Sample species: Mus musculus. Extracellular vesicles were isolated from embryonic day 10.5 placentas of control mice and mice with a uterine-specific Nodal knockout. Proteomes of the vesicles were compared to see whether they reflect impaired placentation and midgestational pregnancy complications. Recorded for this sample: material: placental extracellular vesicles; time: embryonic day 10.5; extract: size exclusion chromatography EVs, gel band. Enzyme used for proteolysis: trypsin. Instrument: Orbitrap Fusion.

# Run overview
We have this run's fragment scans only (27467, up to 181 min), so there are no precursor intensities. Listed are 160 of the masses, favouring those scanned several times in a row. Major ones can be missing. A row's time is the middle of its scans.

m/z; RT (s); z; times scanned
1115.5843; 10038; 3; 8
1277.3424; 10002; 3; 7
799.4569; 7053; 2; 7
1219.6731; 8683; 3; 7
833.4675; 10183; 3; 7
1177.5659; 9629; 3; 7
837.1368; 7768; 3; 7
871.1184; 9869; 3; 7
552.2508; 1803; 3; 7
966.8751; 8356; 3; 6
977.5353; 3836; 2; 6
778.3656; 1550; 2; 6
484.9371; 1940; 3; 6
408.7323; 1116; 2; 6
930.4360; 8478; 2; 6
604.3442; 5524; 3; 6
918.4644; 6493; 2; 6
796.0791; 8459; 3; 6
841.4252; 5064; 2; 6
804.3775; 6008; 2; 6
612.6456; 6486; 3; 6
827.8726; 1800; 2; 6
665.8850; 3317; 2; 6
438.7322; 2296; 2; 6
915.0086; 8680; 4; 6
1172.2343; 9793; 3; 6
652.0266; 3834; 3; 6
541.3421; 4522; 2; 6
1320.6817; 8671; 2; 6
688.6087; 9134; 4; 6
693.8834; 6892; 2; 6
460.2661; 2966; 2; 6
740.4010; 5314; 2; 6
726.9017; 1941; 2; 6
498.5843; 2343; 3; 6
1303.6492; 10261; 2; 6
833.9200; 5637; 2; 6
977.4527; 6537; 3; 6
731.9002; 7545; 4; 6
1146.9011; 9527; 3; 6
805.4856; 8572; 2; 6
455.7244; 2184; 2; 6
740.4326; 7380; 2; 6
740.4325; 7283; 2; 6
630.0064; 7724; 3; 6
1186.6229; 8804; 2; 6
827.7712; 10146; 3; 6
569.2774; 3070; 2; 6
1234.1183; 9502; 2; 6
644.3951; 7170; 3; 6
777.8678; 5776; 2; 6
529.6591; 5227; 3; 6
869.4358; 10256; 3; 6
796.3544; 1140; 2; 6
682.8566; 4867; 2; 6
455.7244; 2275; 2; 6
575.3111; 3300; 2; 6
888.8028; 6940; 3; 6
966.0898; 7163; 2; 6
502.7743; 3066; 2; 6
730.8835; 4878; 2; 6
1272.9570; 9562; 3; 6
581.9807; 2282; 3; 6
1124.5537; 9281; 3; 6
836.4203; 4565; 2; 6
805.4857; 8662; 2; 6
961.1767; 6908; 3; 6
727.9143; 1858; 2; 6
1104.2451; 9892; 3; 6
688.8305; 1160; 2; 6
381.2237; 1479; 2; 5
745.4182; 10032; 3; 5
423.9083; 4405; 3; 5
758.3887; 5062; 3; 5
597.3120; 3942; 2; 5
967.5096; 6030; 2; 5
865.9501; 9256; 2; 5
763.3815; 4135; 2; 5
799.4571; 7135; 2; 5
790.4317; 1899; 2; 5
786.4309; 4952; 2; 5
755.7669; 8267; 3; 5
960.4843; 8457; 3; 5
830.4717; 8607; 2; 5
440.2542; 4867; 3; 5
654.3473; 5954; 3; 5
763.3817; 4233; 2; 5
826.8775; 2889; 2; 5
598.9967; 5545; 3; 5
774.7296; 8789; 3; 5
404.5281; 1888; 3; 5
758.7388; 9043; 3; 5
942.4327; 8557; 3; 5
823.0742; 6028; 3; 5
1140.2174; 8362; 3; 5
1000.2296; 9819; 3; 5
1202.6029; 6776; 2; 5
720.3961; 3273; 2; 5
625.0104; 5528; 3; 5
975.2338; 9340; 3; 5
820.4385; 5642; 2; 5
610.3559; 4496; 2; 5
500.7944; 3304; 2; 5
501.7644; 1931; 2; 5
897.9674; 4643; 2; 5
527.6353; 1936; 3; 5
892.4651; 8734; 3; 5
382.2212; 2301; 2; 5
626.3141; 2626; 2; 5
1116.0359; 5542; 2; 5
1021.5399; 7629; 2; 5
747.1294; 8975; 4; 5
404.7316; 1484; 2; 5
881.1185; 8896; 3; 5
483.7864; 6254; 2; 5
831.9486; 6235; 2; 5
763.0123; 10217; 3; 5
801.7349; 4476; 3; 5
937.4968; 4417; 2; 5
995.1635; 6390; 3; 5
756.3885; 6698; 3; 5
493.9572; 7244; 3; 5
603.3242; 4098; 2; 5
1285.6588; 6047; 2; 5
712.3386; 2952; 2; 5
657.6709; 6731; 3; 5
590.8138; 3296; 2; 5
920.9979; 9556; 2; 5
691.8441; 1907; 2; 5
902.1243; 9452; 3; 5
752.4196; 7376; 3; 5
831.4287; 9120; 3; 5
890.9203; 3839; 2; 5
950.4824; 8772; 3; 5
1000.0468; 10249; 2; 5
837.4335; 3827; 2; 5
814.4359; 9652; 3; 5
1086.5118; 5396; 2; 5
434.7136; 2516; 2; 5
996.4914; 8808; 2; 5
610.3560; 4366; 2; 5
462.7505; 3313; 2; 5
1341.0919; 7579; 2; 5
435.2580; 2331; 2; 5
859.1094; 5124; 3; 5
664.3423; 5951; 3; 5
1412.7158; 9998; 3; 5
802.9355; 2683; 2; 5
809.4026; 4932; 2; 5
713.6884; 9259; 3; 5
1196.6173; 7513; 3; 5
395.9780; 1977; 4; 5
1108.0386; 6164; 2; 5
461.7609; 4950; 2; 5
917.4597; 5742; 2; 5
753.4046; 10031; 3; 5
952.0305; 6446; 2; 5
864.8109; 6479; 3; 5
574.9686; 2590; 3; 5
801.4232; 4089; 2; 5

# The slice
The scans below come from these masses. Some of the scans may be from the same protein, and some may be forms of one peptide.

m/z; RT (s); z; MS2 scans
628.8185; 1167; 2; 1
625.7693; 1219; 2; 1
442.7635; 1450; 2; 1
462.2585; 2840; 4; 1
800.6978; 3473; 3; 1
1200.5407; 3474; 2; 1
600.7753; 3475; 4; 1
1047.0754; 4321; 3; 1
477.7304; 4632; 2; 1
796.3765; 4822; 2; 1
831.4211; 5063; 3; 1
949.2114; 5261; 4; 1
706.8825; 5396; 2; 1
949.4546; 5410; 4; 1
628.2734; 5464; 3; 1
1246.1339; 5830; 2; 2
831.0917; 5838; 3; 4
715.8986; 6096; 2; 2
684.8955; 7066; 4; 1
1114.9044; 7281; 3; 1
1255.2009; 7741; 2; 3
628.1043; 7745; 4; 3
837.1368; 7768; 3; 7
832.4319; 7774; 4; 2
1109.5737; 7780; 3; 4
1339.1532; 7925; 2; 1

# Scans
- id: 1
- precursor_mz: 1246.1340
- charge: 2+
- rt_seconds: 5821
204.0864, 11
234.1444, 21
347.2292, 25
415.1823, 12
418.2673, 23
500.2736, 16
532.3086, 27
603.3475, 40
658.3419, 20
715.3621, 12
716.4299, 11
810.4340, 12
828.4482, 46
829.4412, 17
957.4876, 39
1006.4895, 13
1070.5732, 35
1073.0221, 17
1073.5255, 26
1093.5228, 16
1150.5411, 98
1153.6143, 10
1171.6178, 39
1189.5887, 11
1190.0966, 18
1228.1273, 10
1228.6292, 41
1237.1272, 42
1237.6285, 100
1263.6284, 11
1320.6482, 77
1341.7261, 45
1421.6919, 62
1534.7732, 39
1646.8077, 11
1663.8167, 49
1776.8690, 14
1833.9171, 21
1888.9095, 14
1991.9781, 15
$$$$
Possible peptides:
1) IKEEGTGIELTGIGSC[+58.0055]EIANALSK (90%)
From: Pregnancy zone protein (Pzp, Q61838)
Peak identities: 234.14 y2, 347.23 y3, 418.27 y4, 532.31 y5, 603.35 y6, 716.43 y7, 1006.49 y9, 1093.52 y10, 1150.54 y11, 1263.63 y12, 1320.65 y13, 1421.69 y14, 1534.77 y15, 1663.82 y16, 1833.92 y18, 1991.98 y20, 1189.59 y23^2, 500.27 b4, 658.34 b6, 715.36 b7, 828.45 b8, 957.49 b9, 1070.57 b10, 1171.62 b11, 1228.63 b12, 1341.73 b13, 1646.81 b16, 1888.91 b18, 1073.02 b21^2, 810.43 b8-18, 1153.61 b11-18, 1237.13 parent-18^2, 1237.63 parent-17^2, 829.44 b8 iso1, 1073.53 b21^2 iso1, 1190.10 y23^2 iso1

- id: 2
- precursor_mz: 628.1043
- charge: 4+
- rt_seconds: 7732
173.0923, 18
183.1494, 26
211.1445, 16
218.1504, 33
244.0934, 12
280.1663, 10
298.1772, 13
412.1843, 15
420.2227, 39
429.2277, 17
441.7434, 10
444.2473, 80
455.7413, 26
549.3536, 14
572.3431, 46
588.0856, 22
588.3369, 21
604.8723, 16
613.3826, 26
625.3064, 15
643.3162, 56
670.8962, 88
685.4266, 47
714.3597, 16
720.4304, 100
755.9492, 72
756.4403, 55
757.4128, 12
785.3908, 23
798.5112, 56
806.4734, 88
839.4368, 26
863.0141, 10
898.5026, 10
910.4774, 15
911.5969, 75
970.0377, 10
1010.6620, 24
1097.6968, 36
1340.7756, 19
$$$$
Possible peptides:
1) AAPLSLC[+58.0055]ALTAVDQSVLLLKPEAK (90%)
From: Pregnancy zone protein (Pzp, Q61838)
Peak identities: 218.15 y2, 444.25 y4, 572.34 y5, 685.43 y6, 798.51 y7, 911.60 y8, 1010.66 y9, 1097.70 y10, 549.35 y10^2, 613.38 y11^2, 1340.78 y12, 670.90 y12^2, 720.43 y13^2, 755.95 y14^2, 806.47 y15^2, 863.01 y16^2, 785.39 b8, 604.87 y11-17^2, 970.04 y18-18^2, 173.09 internal TA, 183.15 internal PL-28, 211.14 internal PL, 244.09 internal DQ, 280.17 internal PLS-18, 298.18 internal PLS, 643.32 internal PLSLC[+58.0055]A, 756.44 y14^2 iso1

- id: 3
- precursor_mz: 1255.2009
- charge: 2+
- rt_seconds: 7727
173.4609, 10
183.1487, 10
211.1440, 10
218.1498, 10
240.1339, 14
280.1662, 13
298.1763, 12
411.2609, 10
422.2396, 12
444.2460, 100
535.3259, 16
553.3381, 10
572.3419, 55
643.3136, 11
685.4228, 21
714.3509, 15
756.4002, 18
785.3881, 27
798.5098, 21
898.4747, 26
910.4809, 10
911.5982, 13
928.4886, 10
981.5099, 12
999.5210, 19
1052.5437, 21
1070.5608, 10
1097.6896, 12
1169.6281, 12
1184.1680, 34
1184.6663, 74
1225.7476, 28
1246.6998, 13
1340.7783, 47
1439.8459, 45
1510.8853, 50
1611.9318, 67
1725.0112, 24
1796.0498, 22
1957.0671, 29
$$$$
Same neutral mass as scan 2, at another charge and at about the same time. Shared peaks include that scan's y2, y4, y5, y6, y7, y8, y10 and y12.
Possible peptides:
1) AAPLSLC[+58.0055]ALTAVDQSVLLLKPEAK (90%)
From: Pregnancy zone protein (Pzp, Q61838)
Peak identities: 218.15 y2, 444.25 y4, 572.34 y5, 685.42 y6, 798.51 y7, 911.60 y8, 1097.69 y10, 1225.75 y11, 1340.78 y12, 1439.85 y13, 1510.89 y14, 1611.93 y15, 1725.01 y16, 1796.05 y17, 1957.07 y18, 1184.17 y22^2, 240.13 b3, 553.34 b6, 714.35 b7, 785.39 b8, 898.47 b9, 999.52 b10, 1070.56 b11, 1169.63 b12, 422.24 b5-18, 535.33 b6-18, 981.51 b10-18, 1052.54 b11-18, 1246.70 parent-17^2, 183.15 internal PL-28, 211.14 internal PL, 280.17 internal PLS-18, 298.18 internal PLS, 411.26 internal PLSL, 643.31 internal PLSLC[+58.0055]A, 1184.67 y22^2 iso1

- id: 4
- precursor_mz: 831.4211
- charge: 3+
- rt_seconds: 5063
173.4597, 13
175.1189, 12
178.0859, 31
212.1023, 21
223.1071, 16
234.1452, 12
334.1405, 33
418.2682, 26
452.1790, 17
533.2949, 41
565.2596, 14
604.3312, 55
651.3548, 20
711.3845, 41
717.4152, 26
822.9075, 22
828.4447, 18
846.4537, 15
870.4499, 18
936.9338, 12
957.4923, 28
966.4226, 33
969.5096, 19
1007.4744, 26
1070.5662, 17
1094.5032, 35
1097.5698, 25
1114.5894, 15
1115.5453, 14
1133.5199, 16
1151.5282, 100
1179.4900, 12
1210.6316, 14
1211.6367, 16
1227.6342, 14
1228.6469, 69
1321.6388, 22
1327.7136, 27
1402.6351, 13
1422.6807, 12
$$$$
Compared with scan 1, the neutral mass is about 0.99 Da heavier. Recurring here: scan 1's b8, b9, b10, b12, y2 and y4. Moved by the same mass: that scan's y5 to 533.29, y6 to 604.33, y7 to 717.42, y9 to 1007.47, y10 to 1094.50.
Possible peptides:
1) IKEEGTGIELTGIGSC[+58.0055]EIAN[+0.9840]ALSK (90%)
From: Pregnancy zone protein (Pzp, Q61838)
Peak identities: 234.15 y2, 418.27 y4, 533.29 y5, 604.33 y6, 717.42 y7, 846.45 y8, 1007.47 y9, 1094.50 y10, 1151.53 y11, 1321.64 y13, 1422.68 y14, 828.44 b8, 957.49 b9, 1070.57 b10, 1228.65 b12, 1133.52 y11-18, 1210.63 b12-18, 1211.64 b12-18 iso1

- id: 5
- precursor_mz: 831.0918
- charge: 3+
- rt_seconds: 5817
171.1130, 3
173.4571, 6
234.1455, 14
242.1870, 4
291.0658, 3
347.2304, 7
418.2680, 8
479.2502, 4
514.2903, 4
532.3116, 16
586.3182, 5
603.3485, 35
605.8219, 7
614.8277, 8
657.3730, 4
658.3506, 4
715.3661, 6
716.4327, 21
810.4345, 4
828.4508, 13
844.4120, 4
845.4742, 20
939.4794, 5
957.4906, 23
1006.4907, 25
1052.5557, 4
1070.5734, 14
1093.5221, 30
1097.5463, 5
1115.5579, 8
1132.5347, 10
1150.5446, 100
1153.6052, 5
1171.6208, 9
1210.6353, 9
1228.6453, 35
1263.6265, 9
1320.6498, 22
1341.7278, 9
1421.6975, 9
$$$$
The same neutral mass as scan 1, at another charge and at about the same time. Shared peaks include scan 1's y6, y7, y9, y10, y11, y12, y13 and y14.
Possible peptides:
1) IKEEGTGIELTGIGSC[+58.0055]EIANALSK (90%)
From: Pregnancy zone protein (Pzp, Q61838)
Peak identities: 234.15 y2, 347.23 y3, 418.27 y4, 532.31 y5, 603.35 y6, 716.43 y7, 845.47 y8, 1006.49 y9, 1093.52 y10, 1150.54 y11, 1263.63 y12, 1320.65 y13, 1421.70 y14, 242.19 b2, 715.37 b7, 828.45 b8, 957.49 b9, 479.25 b9^2, 1070.57 b10, 1171.62 b11, 586.32 b11^2, 1228.65 b12, 614.83 b12^2, 1341.73 b13, 1132.53 y11-18, 810.43 b8-18, 939.48 b9-18, 1153.61 b11-18, 1210.64 b12-18, 605.82 b12-18^2, 171.11 internal GI, 291.07 internal C[+58.0055]E

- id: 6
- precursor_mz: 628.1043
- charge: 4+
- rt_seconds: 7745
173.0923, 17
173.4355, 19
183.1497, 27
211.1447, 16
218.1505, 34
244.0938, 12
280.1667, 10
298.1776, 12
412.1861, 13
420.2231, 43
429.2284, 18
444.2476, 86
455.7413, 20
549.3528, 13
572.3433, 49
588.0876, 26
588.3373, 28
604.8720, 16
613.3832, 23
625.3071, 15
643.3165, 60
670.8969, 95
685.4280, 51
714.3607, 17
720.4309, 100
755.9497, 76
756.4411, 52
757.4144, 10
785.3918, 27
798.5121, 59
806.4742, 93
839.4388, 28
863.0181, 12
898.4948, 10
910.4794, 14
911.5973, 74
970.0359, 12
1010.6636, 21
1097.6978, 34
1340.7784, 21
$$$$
The same precursor as scan 2 and at about the same time. Shared peaks include that scan's y10^2, y11^2, y12, y12^2, y13^2, y14^2, y15^2 and y16^2.
Possible peptides:
1) AAPLSLC[+58.0055]ALTAVDQSVLLLKPEAK (90%)
From: Pregnancy zone protein (Pzp, Q61838)
Peak identities: 218.15 y2, 444.25 y4, 572.34 y5, 685.43 y6, 798.51 y7, 911.60 y8, 1010.66 y9, 1097.70 y10, 549.35 y10^2, 613.38 y11^2, 1340.78 y12, 670.90 y12^2, 720.43 y13^2, 755.95 y14^2, 806.47 y15^2, 863.02 y16^2, 785.39 b8, 604.87 y11-17^2, 970.04 y18-18^2, 173.09 internal TA, 183.15 internal PL-28, 211.14 internal PL, 244.09 internal DQ, 280.17 internal PLS-18, 298.18 internal PLS, 643.32 internal PLSLC[+58.0055]A, 756.44 y14^2 iso1

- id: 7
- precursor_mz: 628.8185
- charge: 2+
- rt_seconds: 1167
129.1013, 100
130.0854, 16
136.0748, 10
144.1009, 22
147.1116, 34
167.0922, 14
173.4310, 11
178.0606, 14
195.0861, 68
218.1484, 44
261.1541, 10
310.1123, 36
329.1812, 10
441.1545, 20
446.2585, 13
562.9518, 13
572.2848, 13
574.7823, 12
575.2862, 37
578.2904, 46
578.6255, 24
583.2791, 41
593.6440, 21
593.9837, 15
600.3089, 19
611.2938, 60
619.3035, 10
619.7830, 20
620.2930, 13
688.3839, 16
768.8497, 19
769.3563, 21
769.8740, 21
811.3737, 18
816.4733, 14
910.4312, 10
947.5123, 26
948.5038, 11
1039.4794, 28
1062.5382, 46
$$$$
Possible peptides:
1) GHDMKIEVEAK (99%)
From: Pregnancy zone protein (Pzp, Q61838)
Peak identities: 147.11 y1, 218.15 y2, 446.26 y4, 688.38 y6, 816.47 y7, 947.51 y8, 1062.54 y9, 600.31 y10^2, 195.09 b2, 310.11 b3, 441.15 b4, 811.37 b7, 910.43 b8, 1039.48 b9, 129.10 y1-18, 130.09 y1-17, 329.18 y3-18, 167.09 a2, 620.29 parent-17^2, 948.50 y8 iso1

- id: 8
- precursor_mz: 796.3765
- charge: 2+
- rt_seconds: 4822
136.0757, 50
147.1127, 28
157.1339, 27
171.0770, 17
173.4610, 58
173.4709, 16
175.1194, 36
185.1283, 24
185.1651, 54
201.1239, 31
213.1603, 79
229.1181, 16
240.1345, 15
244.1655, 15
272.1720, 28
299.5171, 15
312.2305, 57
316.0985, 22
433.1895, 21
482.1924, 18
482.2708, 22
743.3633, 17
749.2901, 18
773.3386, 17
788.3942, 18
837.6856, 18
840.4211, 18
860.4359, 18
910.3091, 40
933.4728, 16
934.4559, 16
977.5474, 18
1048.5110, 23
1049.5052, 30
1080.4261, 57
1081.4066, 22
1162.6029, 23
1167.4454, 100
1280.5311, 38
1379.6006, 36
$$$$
Possible peptides:
1) VIVLSGLC[+58.0055]SNDC[+58.0055]PR (90%)
From: T-cell immunomodulatory protein (Itfg1, Q99KW9)
Peak identities: 175.12 y1, 272.17 y2, 433.19 y3, 749.29 y6, 910.31 y7, 1080.43 y9, 1167.45 y10, 1280.53 y11, 1379.60 y12, 213.16 b2, 312.23 b3, 185.17 a2, 201.12 internal LS

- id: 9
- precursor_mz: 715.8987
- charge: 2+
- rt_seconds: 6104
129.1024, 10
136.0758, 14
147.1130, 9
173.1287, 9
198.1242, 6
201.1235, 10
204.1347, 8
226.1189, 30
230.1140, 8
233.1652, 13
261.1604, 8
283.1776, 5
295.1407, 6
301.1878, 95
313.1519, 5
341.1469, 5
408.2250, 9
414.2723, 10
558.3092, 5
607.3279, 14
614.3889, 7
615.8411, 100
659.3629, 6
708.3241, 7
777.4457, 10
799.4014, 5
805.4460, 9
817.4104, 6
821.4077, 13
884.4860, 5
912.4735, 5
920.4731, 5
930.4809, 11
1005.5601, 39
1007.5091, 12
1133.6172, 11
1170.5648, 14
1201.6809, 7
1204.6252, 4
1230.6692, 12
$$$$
Possible peptides:
1) LSPQSIYN[Deamidated]LLPGK (95%)
From: Pregnancy zone protein (Pzp, Q61838)
Peak identities: 147.11 y1, 204.13 y2, 301.19 y3, 414.27 y4, 805.45 y7, 1005.56 y9, 1133.62 y10, 1230.67 y11, 615.84 y11^2, 659.36 y12^2, 201.12 b2, 129.10 y1-18, 283.18 y3-18, 558.31 y10-18^2, 607.33 y11-17^2, 408.23 b4-18, 173.13 a2, 198.12 internal PQ-28, 226.12 internal PQ, 295.14 internal SPQ-18, 313.15 internal SPQ, 136.08 imm Y

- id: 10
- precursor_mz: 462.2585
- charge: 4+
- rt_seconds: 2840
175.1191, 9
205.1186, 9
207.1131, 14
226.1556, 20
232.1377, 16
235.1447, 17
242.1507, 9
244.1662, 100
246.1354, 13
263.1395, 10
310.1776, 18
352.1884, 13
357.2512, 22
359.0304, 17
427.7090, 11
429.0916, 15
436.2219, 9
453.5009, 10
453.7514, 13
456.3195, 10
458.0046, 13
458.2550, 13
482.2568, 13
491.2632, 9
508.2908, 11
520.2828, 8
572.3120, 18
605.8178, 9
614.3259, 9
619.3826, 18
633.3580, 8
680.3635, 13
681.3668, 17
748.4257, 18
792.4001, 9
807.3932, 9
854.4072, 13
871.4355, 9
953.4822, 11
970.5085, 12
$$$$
Possible peptides:
1) KIEHSFEVKEYVLPK (99%)
From: Pregnancy zone protein (Pzp, Q61838)
Peak identities: 244.17 y2, 357.25 y3, 456.32 y4, 619.38 y5, 748.43 y6, 508.29 b4, 871.44 b7, 436.22 b7^2, 970.51 b8, 614.33 b10^2, 226.16 y2-18, 491.26 b4-17, 246.14 b4-17^2, 854.41 b7-17, 427.71 b7-17^2, 953.48 b8-17, 605.82 b10-17^2, 458.00 parent-17^4, 235.14 internal YV-28, 263.14 internal YV, 520.28 internal VKEY, 458.26 parent-17^4 iso1

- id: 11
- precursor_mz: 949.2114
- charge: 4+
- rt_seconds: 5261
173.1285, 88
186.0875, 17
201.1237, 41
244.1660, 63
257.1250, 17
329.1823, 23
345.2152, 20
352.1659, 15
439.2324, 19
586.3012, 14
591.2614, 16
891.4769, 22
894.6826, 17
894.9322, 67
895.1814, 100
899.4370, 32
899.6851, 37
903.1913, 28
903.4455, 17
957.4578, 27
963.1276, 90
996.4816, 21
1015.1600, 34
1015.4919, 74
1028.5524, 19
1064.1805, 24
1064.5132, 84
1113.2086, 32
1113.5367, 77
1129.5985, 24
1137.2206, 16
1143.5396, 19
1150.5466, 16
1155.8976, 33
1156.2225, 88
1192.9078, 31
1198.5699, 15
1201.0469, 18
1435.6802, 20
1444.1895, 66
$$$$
Possible peptides:
1) TVQGAFFGVPVYKDHENC[+58.0055]ISGEDITHNGIVYTPK (90%)
From: Pregnancy zone protein (Pzp, Q61838)
Peak identities: 244.17 y2, 345.22 y3, 1028.55 y9, 1129.60 y10, 1444.19 y25^2, 963.13 y25^3, 1015.16 y27^3, 1064.18 y28^3, 1113.21 y29^3, 1155.90 y31^3, 1198.57 y32^3, 201.12 b2, 329.18 b3, 1150.55 b31^3, 1435.68 y25-17^2, 439.23 b5-18, 586.30 b6-18, 173.13 a2, 186.09 internal QG, 257.13 internal QGA, 352.17 internal FFG, 1015.49 y27^3 iso1, 1064.51 y28^3 iso1, 1113.54 y29^3 iso1, 1156.22 y31^3 iso1

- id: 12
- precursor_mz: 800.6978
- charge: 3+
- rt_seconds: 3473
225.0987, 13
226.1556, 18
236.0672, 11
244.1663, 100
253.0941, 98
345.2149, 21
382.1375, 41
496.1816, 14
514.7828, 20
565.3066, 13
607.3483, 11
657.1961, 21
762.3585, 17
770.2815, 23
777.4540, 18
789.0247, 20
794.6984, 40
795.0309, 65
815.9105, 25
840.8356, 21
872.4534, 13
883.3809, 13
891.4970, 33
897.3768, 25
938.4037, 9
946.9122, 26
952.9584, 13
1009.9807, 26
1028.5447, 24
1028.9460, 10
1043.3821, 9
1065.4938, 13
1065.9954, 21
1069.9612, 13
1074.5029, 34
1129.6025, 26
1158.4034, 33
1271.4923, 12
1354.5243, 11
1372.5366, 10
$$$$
Relative to scan 11, the neutral mass is about 1393.74 Da lighter. Recurring here: scan 11's y2, y3 and y10.
Possible peptides:
1) DHENC[+58.0055]ISGEDITHNGIVYTPK (90%)
From: Pregnancy zone protein (Pzp, Q61838)
Peak identities: 244.17 y2, 345.21 y3, 607.35 y5, 777.45 y7, 891.50 y8, 514.78 y9^2, 1129.60 y10, 565.31 y10^2, 815.91 y15^2, 872.45 y16^2, 952.96 y17^2, 1009.98 y18^2, 1074.50 y19^2, 762.36 y20^3, 253.09 b2, 382.14 b3, 496.18 b4, 657.20 b5, 770.28 b6, 1043.38 b9, 1158.40 b10, 1271.49 b11, 1372.54 b12, 840.84 b15^2, 897.38 b16^2, 946.91 b17^2, 226.16 y2-18, 1065.49 y19-18^2, 1066.00 y19-17^2, 1354.52 b12-18, 938.40 b17-17^2, 1069.96 b19-18^2, 225.10 a2, 794.70 parent-18^3, 795.03 parent-17^3

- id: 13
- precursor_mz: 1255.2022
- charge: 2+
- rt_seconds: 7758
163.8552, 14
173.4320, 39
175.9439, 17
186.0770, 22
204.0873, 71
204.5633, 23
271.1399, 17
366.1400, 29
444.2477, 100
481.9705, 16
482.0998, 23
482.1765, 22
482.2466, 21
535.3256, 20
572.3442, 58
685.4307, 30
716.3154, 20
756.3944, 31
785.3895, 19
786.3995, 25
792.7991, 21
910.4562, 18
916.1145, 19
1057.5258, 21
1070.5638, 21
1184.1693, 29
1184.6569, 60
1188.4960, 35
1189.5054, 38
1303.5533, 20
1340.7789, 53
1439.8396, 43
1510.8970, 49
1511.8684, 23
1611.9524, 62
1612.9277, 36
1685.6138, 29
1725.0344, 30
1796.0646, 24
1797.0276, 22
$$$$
Same neutral mass as scan 2, at another charge and at about the same time. The peaks in common include scan 2's b8, y4, y5, y6 and y12.
Possible peptides:
1) AAPLSLC[+58.0055]ALTAVDQSVLLLKPEAK (90%)
From: Pregnancy zone protein (Pzp, Q61838)
Peak identities: 444.25 y4, 572.34 y5, 685.43 y6, 1340.78 y12, 1439.84 y13, 1510.90 y14, 1611.95 y15, 1725.03 y16, 1796.06 y17, 1184.17 y22^2, 785.39 b8, 1070.56 b11, 535.33 b6-18, 1184.66 y22^2 iso1

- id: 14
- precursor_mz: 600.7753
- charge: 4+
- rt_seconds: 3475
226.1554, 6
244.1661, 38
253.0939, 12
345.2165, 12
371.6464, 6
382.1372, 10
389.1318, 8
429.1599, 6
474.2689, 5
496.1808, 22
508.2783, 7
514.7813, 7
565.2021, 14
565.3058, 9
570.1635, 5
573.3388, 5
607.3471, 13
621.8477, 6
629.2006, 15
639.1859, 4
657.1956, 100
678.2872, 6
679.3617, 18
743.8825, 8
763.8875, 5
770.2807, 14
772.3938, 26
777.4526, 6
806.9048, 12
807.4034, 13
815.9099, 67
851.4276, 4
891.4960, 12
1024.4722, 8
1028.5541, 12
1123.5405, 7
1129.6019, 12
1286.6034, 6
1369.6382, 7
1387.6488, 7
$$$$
Same neutral mass as scan 12, at another charge and at about the same time. The peaks in common include that scan's y3, y5, y7, y8, y9^2, y10, y10^2 and y15^2.
Possible peptides:
1) DHENC[+58.0055]ISGEDITHNGIVYTPK (90%)
From: Pregnancy zone protein (Pzp, Q61838)
Peak identities: 244.17 y2, 345.22 y3, 508.28 y4, 607.35 y5, 777.45 y7, 891.50 y8, 1028.55 y9, 514.78 y9^2, 1129.60 y10, 565.31 y10^2, 621.85 y11^2, 679.36 y12^2, 743.88 y13^2, 772.39 y14^2, 815.91 y15^2, 253.09 b2, 382.14 b3, 496.18 b4, 657.20 b5, 770.28 b6, 429.16 b7^2, 226.16 y2-18, 763.89 y14-17^2, 806.90 y15-18^2, 807.40 y15-17^2, 639.19 b5-18, 629.20 a5, 389.13 internal SGED

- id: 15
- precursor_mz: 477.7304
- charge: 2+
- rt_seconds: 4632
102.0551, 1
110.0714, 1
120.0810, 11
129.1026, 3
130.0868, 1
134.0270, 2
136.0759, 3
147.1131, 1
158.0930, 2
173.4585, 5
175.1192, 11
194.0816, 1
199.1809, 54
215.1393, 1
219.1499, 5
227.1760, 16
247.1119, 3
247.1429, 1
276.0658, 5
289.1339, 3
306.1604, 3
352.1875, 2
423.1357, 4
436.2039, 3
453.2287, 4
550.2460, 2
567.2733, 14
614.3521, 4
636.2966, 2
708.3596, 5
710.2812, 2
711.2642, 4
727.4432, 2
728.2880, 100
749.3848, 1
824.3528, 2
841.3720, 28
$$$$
Possible peptides:
1) LLC[+58.0055]NFMR (90%)
From: Proteasome subunit alpha type-1 (Psma1, Q9R1P4)
Peak identities: 175.12 y1, 306.16 y2, 453.23 y3, 567.27 y4, 728.29 y5, 841.37 y6, 227.18 b2, 158.09 y1-17, 289.13 y2-17, 436.20 y3-17, 550.25 y4-17, 711.26 y5-17, 824.35 y6-17, 199.18 a2, 276.07 internal C[+58.0055]N, 423.14 internal C[+58.0055]NF, 120.08 imm F

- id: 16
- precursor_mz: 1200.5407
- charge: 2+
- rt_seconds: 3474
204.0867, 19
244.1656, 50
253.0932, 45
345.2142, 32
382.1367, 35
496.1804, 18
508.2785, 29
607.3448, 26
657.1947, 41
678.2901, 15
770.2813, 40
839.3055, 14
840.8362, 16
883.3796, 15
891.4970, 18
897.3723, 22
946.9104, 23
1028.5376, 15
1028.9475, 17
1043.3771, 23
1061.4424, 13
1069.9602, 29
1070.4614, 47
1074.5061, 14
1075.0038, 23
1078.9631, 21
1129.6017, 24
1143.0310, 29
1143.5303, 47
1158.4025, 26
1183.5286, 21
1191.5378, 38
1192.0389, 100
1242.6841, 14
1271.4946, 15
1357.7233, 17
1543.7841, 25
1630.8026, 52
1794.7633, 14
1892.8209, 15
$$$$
The same neutral mass as scan 12, in a different charge state and at about the same time. The peaks in common include scan 12's b16^2, b17^2, y2, y3, y5, y8, y10 and y19^2.
Possible peptides:
1) DHENC[+58.0055]ISGEDITHNGIVYTPK (90%)
From: Pregnancy zone protein (Pzp, Q61838)
Peak identities: 244.17 y2, 345.21 y3, 508.28 y4, 607.34 y5, 891.50 y8, 1129.60 y10, 1242.68 y11, 1357.72 y12, 1543.78 y14, 1630.80 y15, 1074.51 y19^2, 1143.03 y20^2, 253.09 b2, 382.14 b3, 496.18 b4, 657.19 b5, 770.28 b6, 1043.38 b9, 1158.40 b10, 1271.49 b11, 840.84 b15^2, 897.37 b16^2, 1892.82 b17, 946.91 b17^2, 1078.96 b19^2, 839.31 b7-18, 1069.96 b19-18^2, 1070.46 b19-17^2, 1191.54 parent-18^2, 1192.04 parent-17^2, 1075.00 y19^2 iso1, 1143.53 y20^2 iso1

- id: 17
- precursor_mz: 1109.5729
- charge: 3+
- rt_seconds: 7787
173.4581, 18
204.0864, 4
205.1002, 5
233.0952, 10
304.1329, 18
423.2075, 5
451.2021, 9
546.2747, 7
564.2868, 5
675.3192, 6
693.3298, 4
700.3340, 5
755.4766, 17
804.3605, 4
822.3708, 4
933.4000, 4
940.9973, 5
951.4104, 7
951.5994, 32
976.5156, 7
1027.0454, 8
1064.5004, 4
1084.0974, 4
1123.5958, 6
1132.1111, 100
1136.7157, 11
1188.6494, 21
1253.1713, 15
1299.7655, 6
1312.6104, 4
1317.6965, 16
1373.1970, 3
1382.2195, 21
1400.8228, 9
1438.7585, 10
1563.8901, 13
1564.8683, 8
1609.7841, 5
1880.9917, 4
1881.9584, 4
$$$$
Possible peptides:
1) TMAFLEEELPITAC[+58.0055]GVYTYGKPVPGLVTLR (90%)
From: Pregnancy zone protein (Pzp, Q61838)
Peak identities: 755.48 y7, 951.60 y9, 1136.72 y11, 1299.77 y12, 1400.82 y13, 1563.89 y14, 1880.99 y17, 941.00 y17^2, 976.52 y18^2, 1027.05 y19^2, 1132.11 y21^2, 1188.65 y22^2, 1253.17 y23^2, 1317.70 y24^2, 1382.22 y25^2, 1438.76 y26^2, 233.10 b2, 304.13 b3, 451.20 b4, 564.29 b5, 693.33 b6, 822.37 b7, 951.41 b8, 1064.50 b9, 1123.60 y21-17^2, 1373.20 y25-18^2, 546.27 b5-18, 675.32 b6-18, 804.36 b7-18, 933.40 b8-18, 205.10 a2, 423.21 a4, 1564.87 y14 iso1

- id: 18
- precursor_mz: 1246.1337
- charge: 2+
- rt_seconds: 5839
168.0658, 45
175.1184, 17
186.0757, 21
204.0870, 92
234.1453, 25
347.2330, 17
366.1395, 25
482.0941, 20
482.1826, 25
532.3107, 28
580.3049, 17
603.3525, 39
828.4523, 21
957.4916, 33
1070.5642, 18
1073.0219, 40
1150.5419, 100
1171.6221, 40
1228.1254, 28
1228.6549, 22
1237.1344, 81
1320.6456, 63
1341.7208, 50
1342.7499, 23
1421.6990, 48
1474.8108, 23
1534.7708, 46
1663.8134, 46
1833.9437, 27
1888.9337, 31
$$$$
Same precursor as scan 1 and at about the same time. The peaks in common include scan 1's y5, y6, y11, y13, y14, y15, y16 and y18.
Possible peptides:
1) IKEEGTGIELTGIGSC[+58.0055]EIANALSK (90%)
From: Pregnancy zone protein (Pzp, Q61838)
Peak identities: 234.15 y2, 347.23 y3, 532.31 y5, 603.35 y6, 1150.54 y11, 1320.65 y13, 1421.70 y14, 1534.77 y15, 1663.81 y16, 1833.94 y18, 828.45 b8, 957.49 b9, 1070.56 b10, 1171.62 b11, 1228.65 b12, 1341.72 b13, 1888.93 b18, 1073.02 b21^2, 1237.13 parent-18^2

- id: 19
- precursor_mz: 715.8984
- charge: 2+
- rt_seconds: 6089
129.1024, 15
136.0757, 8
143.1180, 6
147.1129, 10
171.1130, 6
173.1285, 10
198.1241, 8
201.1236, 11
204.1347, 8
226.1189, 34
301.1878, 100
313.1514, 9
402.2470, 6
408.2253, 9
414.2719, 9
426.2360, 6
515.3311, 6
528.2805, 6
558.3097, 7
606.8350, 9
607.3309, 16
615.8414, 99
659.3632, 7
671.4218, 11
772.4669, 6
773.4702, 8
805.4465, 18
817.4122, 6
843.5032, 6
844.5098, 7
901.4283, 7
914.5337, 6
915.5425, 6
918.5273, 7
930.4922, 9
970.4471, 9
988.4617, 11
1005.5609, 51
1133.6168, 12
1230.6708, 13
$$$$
The same precursor as scan 9 and at about the same time. The peaks in common include scan 9's y3, y4, y7, y9, y10, y11, y11^2 and y12^2.
Possible peptides:
1) LSPQSIYN[Deamidated]LLPGK (95%)
From: Pregnancy zone protein (Pzp, Q61838)
Peak identities: 147.11 y1, 204.13 y2, 301.19 y3, 414.27 y4, 805.45 y7, 918.53 y8, 1005.56 y9, 1133.62 y10, 1230.67 y11, 615.84 y11^2, 659.36 y12^2, 201.12 b2, 426.24 b4, 129.10 y1-18, 558.31 y10-18^2, 606.84 y11-18^2, 607.33 y11-17^2, 408.23 b4-18, 173.13 a2, 198.12 internal PQ-28, 226.12 internal PQ, 313.15 internal SPQ, 136.08 imm Y

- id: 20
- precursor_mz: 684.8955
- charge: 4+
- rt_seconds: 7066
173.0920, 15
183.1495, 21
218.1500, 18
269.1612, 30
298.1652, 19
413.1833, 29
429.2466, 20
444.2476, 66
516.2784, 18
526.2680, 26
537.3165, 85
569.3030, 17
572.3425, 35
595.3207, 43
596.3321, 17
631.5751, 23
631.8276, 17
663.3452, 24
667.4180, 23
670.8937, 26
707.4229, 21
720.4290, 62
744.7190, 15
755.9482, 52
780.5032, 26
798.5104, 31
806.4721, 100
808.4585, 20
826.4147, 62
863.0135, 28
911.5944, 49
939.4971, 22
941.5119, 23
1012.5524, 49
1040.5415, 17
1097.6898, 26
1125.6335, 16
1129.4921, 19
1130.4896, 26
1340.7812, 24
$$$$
Compared with scan 13, the neutral mass is about 227.16 Da heavier. Recurring here: that scan's y4, y5 and y12. Shifted by that mass: scan 13's b8 to 1012.55 (b10 here).
Possible peptides:
1) VKAAPLSLC[+58.0055]ALTAVDQSVLLLKPEAK (90%)
From: Pregnancy zone protein (Pzp, Q61838)
Peak identities: 218.15 y2, 444.25 y4, 572.34 y5, 798.51 y7, 911.59 y8, 1097.69 y10, 1340.78 y12, 670.89 y12^2, 720.43 y13^2, 755.95 y14^2, 806.47 y15^2, 863.01 y16^2, 667.42 b7, 780.50 b8, 941.51 b9, 1012.55 b10, 1125.63 b11, 173.09 internal TA

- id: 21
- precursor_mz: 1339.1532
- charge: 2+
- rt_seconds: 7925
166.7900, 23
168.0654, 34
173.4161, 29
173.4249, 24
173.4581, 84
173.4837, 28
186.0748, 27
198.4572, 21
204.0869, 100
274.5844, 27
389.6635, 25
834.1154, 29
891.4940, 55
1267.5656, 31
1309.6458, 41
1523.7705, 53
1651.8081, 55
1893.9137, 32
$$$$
Possible peptides:
1) AVENPTATEIQDVC[+58.0055]SAVGLNAFLEK (60%)
2) something else (40%)
From: Signal recognition particle 19 kDa protein (Srp19, Q9D7A6), if the peptide is right
Peak identities: 891.49 y8, 1309.65 y12, 1523.77 y14, 1651.81 y15, 1893.91 y17

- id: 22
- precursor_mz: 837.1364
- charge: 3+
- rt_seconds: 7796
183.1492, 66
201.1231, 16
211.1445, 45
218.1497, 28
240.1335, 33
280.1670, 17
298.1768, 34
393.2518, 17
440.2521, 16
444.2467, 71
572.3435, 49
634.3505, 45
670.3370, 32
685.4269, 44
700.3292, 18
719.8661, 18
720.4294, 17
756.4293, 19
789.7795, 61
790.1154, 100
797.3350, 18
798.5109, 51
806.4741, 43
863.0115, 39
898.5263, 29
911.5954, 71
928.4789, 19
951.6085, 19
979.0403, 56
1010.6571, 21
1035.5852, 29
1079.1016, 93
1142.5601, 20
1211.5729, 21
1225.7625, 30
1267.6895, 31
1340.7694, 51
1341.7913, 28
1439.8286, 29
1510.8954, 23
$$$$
The same neutral mass as scan 3, at another charge. Recurring here: scan 3's y5, y6, y7, y8, y11, y12, y13 and y14.
Possible peptides:
1) AAPLSLC[+58.0055]ALTAVDQSVLLLKPEAK (90%)
From: Pregnancy zone protein (Pzp, Q61838)
Peak identities: 218.15 y2, 444.25 y4, 572.34 y5, 685.43 y6, 798.51 y7, 911.60 y8, 1010.66 y9, 1225.76 y11, 1340.77 y12, 1439.83 y13, 720.43 y13^2, 1510.90 y14, 806.47 y15^2, 863.01 y16^2, 898.53 y17^2, 979.04 y18^2, 1035.59 y19^2, 1079.10 y20^2, 789.78 y22^3, 240.13 b3, 440.25 b5, 201.12 y2-17, 183.15 internal PL-28, 211.14 internal PL, 280.17 internal PLS-18, 298.18 internal PLS, 790.12 y22^3 iso1, 1341.79 y12 iso1

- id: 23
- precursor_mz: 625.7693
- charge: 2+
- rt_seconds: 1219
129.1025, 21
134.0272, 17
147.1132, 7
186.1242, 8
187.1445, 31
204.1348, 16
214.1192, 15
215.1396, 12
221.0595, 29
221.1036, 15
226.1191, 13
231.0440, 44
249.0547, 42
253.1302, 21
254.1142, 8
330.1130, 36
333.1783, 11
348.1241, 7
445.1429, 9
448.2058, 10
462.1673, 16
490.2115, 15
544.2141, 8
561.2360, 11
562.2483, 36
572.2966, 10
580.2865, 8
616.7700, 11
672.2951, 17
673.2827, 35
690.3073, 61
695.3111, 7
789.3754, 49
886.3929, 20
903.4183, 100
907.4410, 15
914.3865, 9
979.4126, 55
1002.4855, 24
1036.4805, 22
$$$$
Possible peptides:
1) C[+58.0055]SVNVQNDEGK (90%)
From: Endothelial cell-selective adhesion molecule (Esam, Q925F2)
Peak identities: 147.11 y1, 204.13 y2, 333.18 y3, 448.21 y4, 562.25 y5, 690.31 y6, 789.38 y7, 903.42 y8, 1002.49 y9, 249.05 b2, 348.12 b3, 462.17 b4, 561.24 b5, 129.10 y1-18, 186.12 y2-18, 672.30 y6-18, 673.28 y6-17, 886.39 y8-17, 231.04 b2-18, 330.11 b3-18, 445.14 b4-17, 544.21 b5-17, 134.03 a1, 221.06 a2, 616.77 parent-18^2, 214.12 internal VN

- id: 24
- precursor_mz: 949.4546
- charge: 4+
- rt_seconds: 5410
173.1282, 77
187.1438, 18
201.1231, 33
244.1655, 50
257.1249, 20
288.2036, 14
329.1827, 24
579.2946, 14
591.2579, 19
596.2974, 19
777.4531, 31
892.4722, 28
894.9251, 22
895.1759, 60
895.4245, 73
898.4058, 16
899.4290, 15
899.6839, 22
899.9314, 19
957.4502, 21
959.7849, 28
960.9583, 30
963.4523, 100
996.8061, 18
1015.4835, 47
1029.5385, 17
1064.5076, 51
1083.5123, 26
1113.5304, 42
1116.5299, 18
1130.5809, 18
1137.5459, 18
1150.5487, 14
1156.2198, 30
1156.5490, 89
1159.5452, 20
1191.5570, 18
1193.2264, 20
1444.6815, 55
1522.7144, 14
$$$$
Against scan 11, this peptide measures about 0.97 Da heavier. Recurring here: scan 11's b2, b3 and y2. Shifted by that mass, divided by the ion's charge: scan 11's y9 to 1029.54, y10 to 1130.58, y25^2 to 1444.68, y25^3 to 963.45, y27^3 to 1015.48.
Possible peptides:
1) TVQGAFFGVPVYKDHENC[+58.0055]ISGEDITHN[+0.9840]GIVYTPK (90%)
From: Pregnancy zone protein (Pzp, Q61838)
Peak identities: 244.17 y2, 777.45 y7, 892.47 y8, 1029.54 y9, 1130.58 y10, 1444.68 y25^2, 963.45 y25^3, 1522.71 y27^2, 1015.48 y27^3, 1064.51 y28^3, 1113.53 y29^3, 1156.22 y31^3, 899.43 y32^4, 201.12 b2, 329.18 b3, 173.13 a2, 257.12 internal QGA, 899.68 y32^4 iso1, 899.93 y32^4 iso2, 1156.55 y31^3 iso1

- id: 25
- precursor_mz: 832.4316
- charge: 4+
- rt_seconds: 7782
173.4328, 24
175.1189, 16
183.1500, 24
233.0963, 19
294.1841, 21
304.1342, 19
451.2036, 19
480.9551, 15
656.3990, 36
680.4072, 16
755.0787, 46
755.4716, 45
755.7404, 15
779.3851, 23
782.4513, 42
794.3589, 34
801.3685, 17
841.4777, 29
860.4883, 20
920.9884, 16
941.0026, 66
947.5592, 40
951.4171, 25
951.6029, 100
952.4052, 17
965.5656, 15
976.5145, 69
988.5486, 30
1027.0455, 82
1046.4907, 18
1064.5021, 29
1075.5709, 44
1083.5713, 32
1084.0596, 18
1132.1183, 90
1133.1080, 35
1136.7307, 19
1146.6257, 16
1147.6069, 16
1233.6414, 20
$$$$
Same neutral mass as scan 17, in a different charge state and at about the same time. Recurring here: scan 17's b9, y7, y9, y11, y17^2, y18^2, y19^2 and y21^2.
Possible peptides:
1) TMAFLEEELPITAC[+58.0055]GVYTYGKPVPGLVTLR (90%)
From: Pregnancy zone protein (Pzp, Q61838)
Peak identities: 175.12 y1, 755.47 y7, 951.60 y9, 1136.73 y11, 782.45 y14^2, 860.49 y16^2, 941.00 y17^2, 976.51 y18^2, 1027.05 y19^2, 1132.12 y21^2, 755.08 y21^3, 233.10 b2, 304.13 b3, 451.20 b4, 951.42 b8, 1064.50 b9, 1046.49 b9-18, 294.18 internal PVP, 952.41 b8 iso1
Likely interfering peptide: IPLQEVLATPSLSASFNAPLLDAK/3 at m/z 832.46, with 656.40 y6, 680.41 b6, 841.48 y8, 965.57 b9, 988.55 y9, 1075.57 y10, 1146.63 y11, 1233.64 y12

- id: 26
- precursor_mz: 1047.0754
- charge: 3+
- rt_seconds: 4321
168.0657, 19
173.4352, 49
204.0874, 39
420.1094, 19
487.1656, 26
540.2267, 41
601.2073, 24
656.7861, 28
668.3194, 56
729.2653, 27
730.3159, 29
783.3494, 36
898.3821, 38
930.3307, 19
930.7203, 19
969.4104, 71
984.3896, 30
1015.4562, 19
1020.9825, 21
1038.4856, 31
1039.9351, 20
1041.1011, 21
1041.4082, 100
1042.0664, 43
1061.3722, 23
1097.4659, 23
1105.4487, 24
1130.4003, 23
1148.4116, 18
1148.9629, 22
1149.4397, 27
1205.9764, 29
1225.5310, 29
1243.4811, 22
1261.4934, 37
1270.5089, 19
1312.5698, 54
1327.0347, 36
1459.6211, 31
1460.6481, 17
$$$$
Possible peptides:
1) STC[+58.0055]HNQNSMSIC[+58.0055]EEFSQQADDKGC[+58.0055]FR (90%)
From: Pregnancy zone protein (Pzp, Q61838)
Peak identities: 540.23 y4, 668.32 y5, 783.35 y6, 898.38 y7, 969.41 y8, 1097.47 y9, 1225.53 y10, 1312.57 y11, 656.79 y11^2, 1459.62 y12, 730.32 y12^2, 1039.94 y17^2, 1105.45 y18^2, 1148.96 y19^2, 1205.98 y20^2, 1327.03 y22^2, 930.72 y23^3, 984.39 y24^3, 487.17 b4, 601.21 b5, 729.27 b6, 930.33 b8, 1061.37 b9, 1148.41 b10, 1261.49 b11, 1130.40 b10-18, 1243.48 b11-18, 1041.41 parent-17^3, 420.11 internal C[+58.0055]EE, 1460.65 y12 iso1

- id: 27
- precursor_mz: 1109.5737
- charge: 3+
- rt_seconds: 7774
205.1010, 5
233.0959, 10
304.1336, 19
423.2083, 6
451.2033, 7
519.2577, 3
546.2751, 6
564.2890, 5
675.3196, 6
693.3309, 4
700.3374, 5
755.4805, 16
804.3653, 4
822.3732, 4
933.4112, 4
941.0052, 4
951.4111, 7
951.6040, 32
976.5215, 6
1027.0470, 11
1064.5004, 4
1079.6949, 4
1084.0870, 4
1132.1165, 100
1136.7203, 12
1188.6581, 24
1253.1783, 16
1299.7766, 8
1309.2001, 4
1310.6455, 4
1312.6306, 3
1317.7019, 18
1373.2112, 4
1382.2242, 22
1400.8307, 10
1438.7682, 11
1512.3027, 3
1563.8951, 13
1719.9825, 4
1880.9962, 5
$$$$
The same neutral mass as scan 25, in a different charge state and at about the same time. Recurring here: scan 25's b9, y7, y9, y11, y17^2, y18^2, y19^2 and y21^2.
Possible peptides:
1) TMAFLEEELPITAC[+58.0055]GVYTYGKPVPGLVTLR (90%)
From: Pregnancy zone protein (Pzp, Q61838)
Peak identities: 755.48 y7, 951.60 y9, 1079.69 y10, 1136.72 y11, 1299.78 y12, 1400.83 y13, 1563.90 y14, 1719.98 y16, 1881.00 y17, 941.01 y17^2, 976.52 y18^2, 1027.05 y19^2, 1132.12 y21^2, 1188.66 y22^2, 1253.18 y23^2, 1317.70 y24^2, 1382.22 y25^2, 1438.77 y26^2, 1512.30 y27^2, 233.10 b2, 304.13 b3, 451.20 b4, 564.29 b5, 693.33 b6, 822.37 b7, 951.41 b8, 1064.50 b9, 1373.21 y25-18^2, 546.28 b5-18, 675.32 b6-18, 804.37 b7-18, 933.41 b8-18, 205.10 a2, 423.21 a4

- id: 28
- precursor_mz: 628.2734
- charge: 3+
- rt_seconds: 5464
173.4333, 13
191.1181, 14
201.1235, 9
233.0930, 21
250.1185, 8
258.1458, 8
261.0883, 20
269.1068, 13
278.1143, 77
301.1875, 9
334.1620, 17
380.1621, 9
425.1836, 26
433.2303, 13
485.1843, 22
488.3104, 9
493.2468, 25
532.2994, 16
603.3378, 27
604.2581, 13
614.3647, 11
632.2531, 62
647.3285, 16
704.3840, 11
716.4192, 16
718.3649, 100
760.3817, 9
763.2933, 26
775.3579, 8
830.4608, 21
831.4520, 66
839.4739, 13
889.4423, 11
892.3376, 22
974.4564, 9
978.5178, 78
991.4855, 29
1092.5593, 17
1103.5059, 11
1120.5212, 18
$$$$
Possible peptides:
1) HMSEFMEC[+58.0055]NLDELVK (90%)
From: Proteasome subunit alpha type-1 (Psma1, Q9R1P4)
Peak identities: 488.31 y4, 603.34 y5, 716.42 y6, 830.46 y7, 991.49 y8, 1120.52 y9, 269.11 b2, 485.18 b4, 632.25 b5, 763.29 b6, 892.34 b7, 974.46 y8-17, 1103.51 y9-17, 604.26 a5

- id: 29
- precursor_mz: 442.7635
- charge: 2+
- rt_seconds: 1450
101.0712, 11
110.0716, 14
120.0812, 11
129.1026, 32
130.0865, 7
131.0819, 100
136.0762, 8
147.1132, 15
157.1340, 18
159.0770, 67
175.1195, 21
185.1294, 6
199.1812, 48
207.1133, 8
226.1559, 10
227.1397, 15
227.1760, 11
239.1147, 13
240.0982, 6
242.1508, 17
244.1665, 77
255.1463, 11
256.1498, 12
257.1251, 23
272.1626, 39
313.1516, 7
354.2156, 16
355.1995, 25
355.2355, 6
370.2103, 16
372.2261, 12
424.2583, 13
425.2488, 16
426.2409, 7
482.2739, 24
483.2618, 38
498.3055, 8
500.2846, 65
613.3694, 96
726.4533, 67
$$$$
Possible peptides:
1) SALIQQPK (90%)
Peak identities: 147.11 y1, 244.17 y2, 372.23 y3, 500.28 y4, 613.37 y5, 726.45 y6, 159.08 b2, 272.16 b3, 129.10 y1-18, 130.09 y1-17, 226.16 y2-18, 227.14 y2-17, 354.22 y3-18, 355.20 y3-17, 482.27 y4-18, 483.26 y4-17, 131.08 a2, 157.13 internal AL-28, 185.13 internal AL, 199.18 internal LI-28, 227.18 internal LI, 242.15 internal IQ, 257.13 internal QQ, 355.24 internal LIQ, 370.21 internal IQQ, 101.07 imm Q

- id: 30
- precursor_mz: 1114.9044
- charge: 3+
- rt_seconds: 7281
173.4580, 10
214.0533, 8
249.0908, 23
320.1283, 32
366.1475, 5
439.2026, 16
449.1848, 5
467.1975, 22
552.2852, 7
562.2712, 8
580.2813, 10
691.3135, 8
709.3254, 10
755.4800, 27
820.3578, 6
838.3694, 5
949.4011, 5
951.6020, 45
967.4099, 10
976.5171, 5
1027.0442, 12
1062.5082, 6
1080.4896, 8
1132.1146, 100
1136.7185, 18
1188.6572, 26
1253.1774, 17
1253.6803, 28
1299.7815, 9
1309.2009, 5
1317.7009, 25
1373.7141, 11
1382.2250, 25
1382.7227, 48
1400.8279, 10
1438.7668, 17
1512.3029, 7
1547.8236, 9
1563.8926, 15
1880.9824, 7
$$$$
Compared with scan 27, the neutral mass is about 15.99 Da heavier. The peaks in common include scan 27's y19^2, y21^2, y22^2, y23^2, y24^2, y25^2, y26^2 and y27^2. Moved by the same mass: scan 27's b2 to 249.09, b3 to 320.13, b4 to 467.20, b5 to 580.28, b6 to 709.33.
Possible peptides:
1) TM[+15.9949]AFLEEELPITAC[+58.0055]GVYTYGKPVPGLVTLR (90%)
From: Pregnancy zone protein (Pzp, Q61838)
Peak identities: 755.48 y7, 951.60 y9, 1136.72 y11, 1299.78 y12, 1400.83 y13, 1563.89 y14, 976.52 y18^2, 1027.04 y19^2, 1132.11 y21^2, 1188.66 y22^2, 1253.18 y23^2, 1317.70 y24^2, 1382.23 y25^2, 1438.77 y26^2, 1512.30 y27^2, 1547.82 y28^2, 249.09 b2, 320.13 b3, 467.20 b4, 580.28 b5, 709.33 b6, 838.37 b7, 967.41 b8, 1080.49 b9, 449.18 b4-18, 562.27 b5-18, 691.31 b6-18, 820.36 b7-18, 949.40 b8-18, 439.20 a4, 552.29 a5, 366.15 internal M[+15.9949]AF, 1253.68 y23^2 iso1, 1382.72 y25^2 iso1

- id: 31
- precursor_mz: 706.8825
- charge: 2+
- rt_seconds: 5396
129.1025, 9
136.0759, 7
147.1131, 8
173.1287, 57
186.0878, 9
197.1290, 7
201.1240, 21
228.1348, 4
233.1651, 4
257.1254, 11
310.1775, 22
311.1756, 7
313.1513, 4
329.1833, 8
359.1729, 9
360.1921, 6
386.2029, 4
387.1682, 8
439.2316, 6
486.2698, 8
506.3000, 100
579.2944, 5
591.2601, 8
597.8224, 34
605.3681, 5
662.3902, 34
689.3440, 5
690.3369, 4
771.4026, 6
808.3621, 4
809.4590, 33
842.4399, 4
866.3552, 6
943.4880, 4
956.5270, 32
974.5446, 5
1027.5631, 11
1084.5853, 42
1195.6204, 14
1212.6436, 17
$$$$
Possible peptides:
1) TVQGAFFGVPVYK (99%)
From: Pregnancy zone protein (Pzp, Q61838)
Peak identities: 147.11 y1, 310.18 y2, 506.30 y4, 605.37 y5, 662.39 y6, 809.46 y7, 956.53 y8, 1027.56 y9, 1084.59 y10, 1212.64 y11, 201.12 b2, 329.18 b3, 386.20 b4, 129.10 y1-18, 1195.62 y11-17, 311.18 b3-18, 439.23 b5-18, 173.13 a2, 186.09 internal QG, 197.13 internal VP, 228.13 internal VQ, 257.13 internal QGA, 360.19 internal PVY, 136.08 imm Y

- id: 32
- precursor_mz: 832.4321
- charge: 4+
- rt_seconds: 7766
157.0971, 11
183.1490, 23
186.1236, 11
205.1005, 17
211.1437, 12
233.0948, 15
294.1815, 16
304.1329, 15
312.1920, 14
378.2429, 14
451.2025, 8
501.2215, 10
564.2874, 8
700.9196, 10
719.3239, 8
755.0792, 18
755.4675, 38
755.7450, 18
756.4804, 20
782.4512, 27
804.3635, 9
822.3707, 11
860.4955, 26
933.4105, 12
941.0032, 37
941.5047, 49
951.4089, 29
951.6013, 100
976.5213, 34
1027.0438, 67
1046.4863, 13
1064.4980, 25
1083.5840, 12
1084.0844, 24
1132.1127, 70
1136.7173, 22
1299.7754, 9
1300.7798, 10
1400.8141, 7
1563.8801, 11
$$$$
Same neutral mass as scan 27, in a different charge state and at about the same time. Shared peaks include that scan's y11, y12, y13, y14, y17^2, y18^2, y19^2 and y21^2.
Possible peptides:
1) TMAFLEEELPITAC[+58.0055]GVYTYGKPVPGLVTLR (90%)
From: Pregnancy zone protein (Pzp, Q61838)
Peak identities: 755.47 y7, 378.24 y7^2, 951.60 y9, 1136.72 y11, 1299.78 y12, 1400.81 y13, 700.92 y13^2, 1563.88 y14, 782.45 y14^2, 860.50 y16^2, 941.00 y17^2, 976.52 y18^2, 1027.04 y19^2, 1083.58 y20^2, 1132.11 y21^2, 755.08 y21^3, 233.09 b2, 304.13 b3, 451.20 b4, 564.29 b5, 822.37 b7, 951.41 b8, 1064.50 b9, 186.12 y3-18^2, 804.36 b7-18, 933.41 b8-18, 1046.49 b9-18, 205.10 a2, 157.10 internal GV, 183.15 internal LP-28, 211.14 internal LP, 294.18 internal PVP, 312.19 internal PIT, 501.22 internal LEEE, 756.48 y7 iso1, 941.50 y17^2 iso1, 1084.08 y20^2 iso1, 1300.78 y12 iso1

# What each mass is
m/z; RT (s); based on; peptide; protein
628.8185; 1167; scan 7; GHDMKIEVEAK; Pzp
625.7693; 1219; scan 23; C[+58.0055]SVNVQNDEGK; Esam
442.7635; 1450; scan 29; SALIQQPK; -
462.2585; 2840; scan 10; KIEHSFEVKEYVLPK; Pzp
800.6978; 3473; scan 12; DHENC[+58.0055]ISGEDITHNGIVYTPK; Pzp
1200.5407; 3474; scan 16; DHENC[+58.0055]ISGEDITHNGIVYTPK; Pzp
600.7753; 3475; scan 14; DHENC[+58.0055]ISGEDITHNGIVYTPK; Pzp
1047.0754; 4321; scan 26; STC[+58.0055]HNQNSMSIC[+58.0055]EEFSQQADDKGC[+58.0055]FR; Pzp
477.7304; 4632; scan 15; LLC[+58.0055]NFMR; Psma1
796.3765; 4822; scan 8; VIVLSGLC[+58.0055]SNDC[+58.0055]PR; Itfg1
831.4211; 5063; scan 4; IKEEGTGIELTGIGSC[+58.0055]EIAN[+0.9840]ALSK; Pzp
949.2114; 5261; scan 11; TVQGAFFGVPVYKDHENC[+58.0055]ISGEDITHNGIVYTPK; Pzp
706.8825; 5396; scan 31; TVQGAFFGVPVYK; Pzp
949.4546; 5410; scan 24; TVQGAFFGVPVYKDHENC[+58.0055]ISGEDITHN[+0.9840]GIVYTPK; Pzp
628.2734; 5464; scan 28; HMSEFMEC[+58.0055]NLDELVK; Psma1
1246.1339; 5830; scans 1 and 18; IKEEGTGIELTGIGSC[+58.0055]EIANALSK; Pzp
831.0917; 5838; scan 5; IKEEGTGIELTGIGSC[+58.0055]EIANALSK; Pzp
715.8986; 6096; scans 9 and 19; LSPQSIYN[Deamidated]LLPGK; Pzp
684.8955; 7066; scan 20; VKAAPLSLC[+58.0055]ALTAVDQSVLLLKPEAK; Pzp
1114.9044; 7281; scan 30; TM[+15.9949]AFLEEELPITAC[+58.0055]GVYTYGKPVPGLVTLR; Pzp
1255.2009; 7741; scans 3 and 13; AAPLSLC[+58.0055]ALTAVDQSVLLLKPEAK; Pzp
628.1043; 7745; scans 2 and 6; AAPLSLC[+58.0055]ALTAVDQSVLLLKPEAK; Pzp
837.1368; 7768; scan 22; AAPLSLC[+58.0055]ALTAVDQSVLLLKPEAK; Pzp
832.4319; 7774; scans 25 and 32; TMAFLEEELPITAC[+58.0055]GVYTYGKPVPGLVTLR; Pzp
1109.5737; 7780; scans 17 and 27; TMAFLEEELPITAC[+58.0055]GVYTYGKPVPGLVTLR; Pzp
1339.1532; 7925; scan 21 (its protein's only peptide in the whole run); AVENPTATEIQDVC[+58.0055]SAVGLNAFLEK (uncertain); Srp19, if the peptide is right (rests on one peptide)

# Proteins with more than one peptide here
- Scans 1, 2, 3, 4, 5, 6, 7, 9, 10, 11, 12, 13, 14, 16, 17, 18, 19, 20, 22, 24, 25, 26, 27, 30, 31 and 32: 11 peptides of Pregnancy zone protein (Pzp, Q61838). These scans cover residues 212-226, 236-265, 275-300, 314-348 and 586-658 of its 1495 residues.
- Scans 15 and 28: 2 peptides of Proteasome subunit alpha type-1 (Psma1, Q9R1P4). These scans cover residues 83-89 and 175-189 of its 263 residues.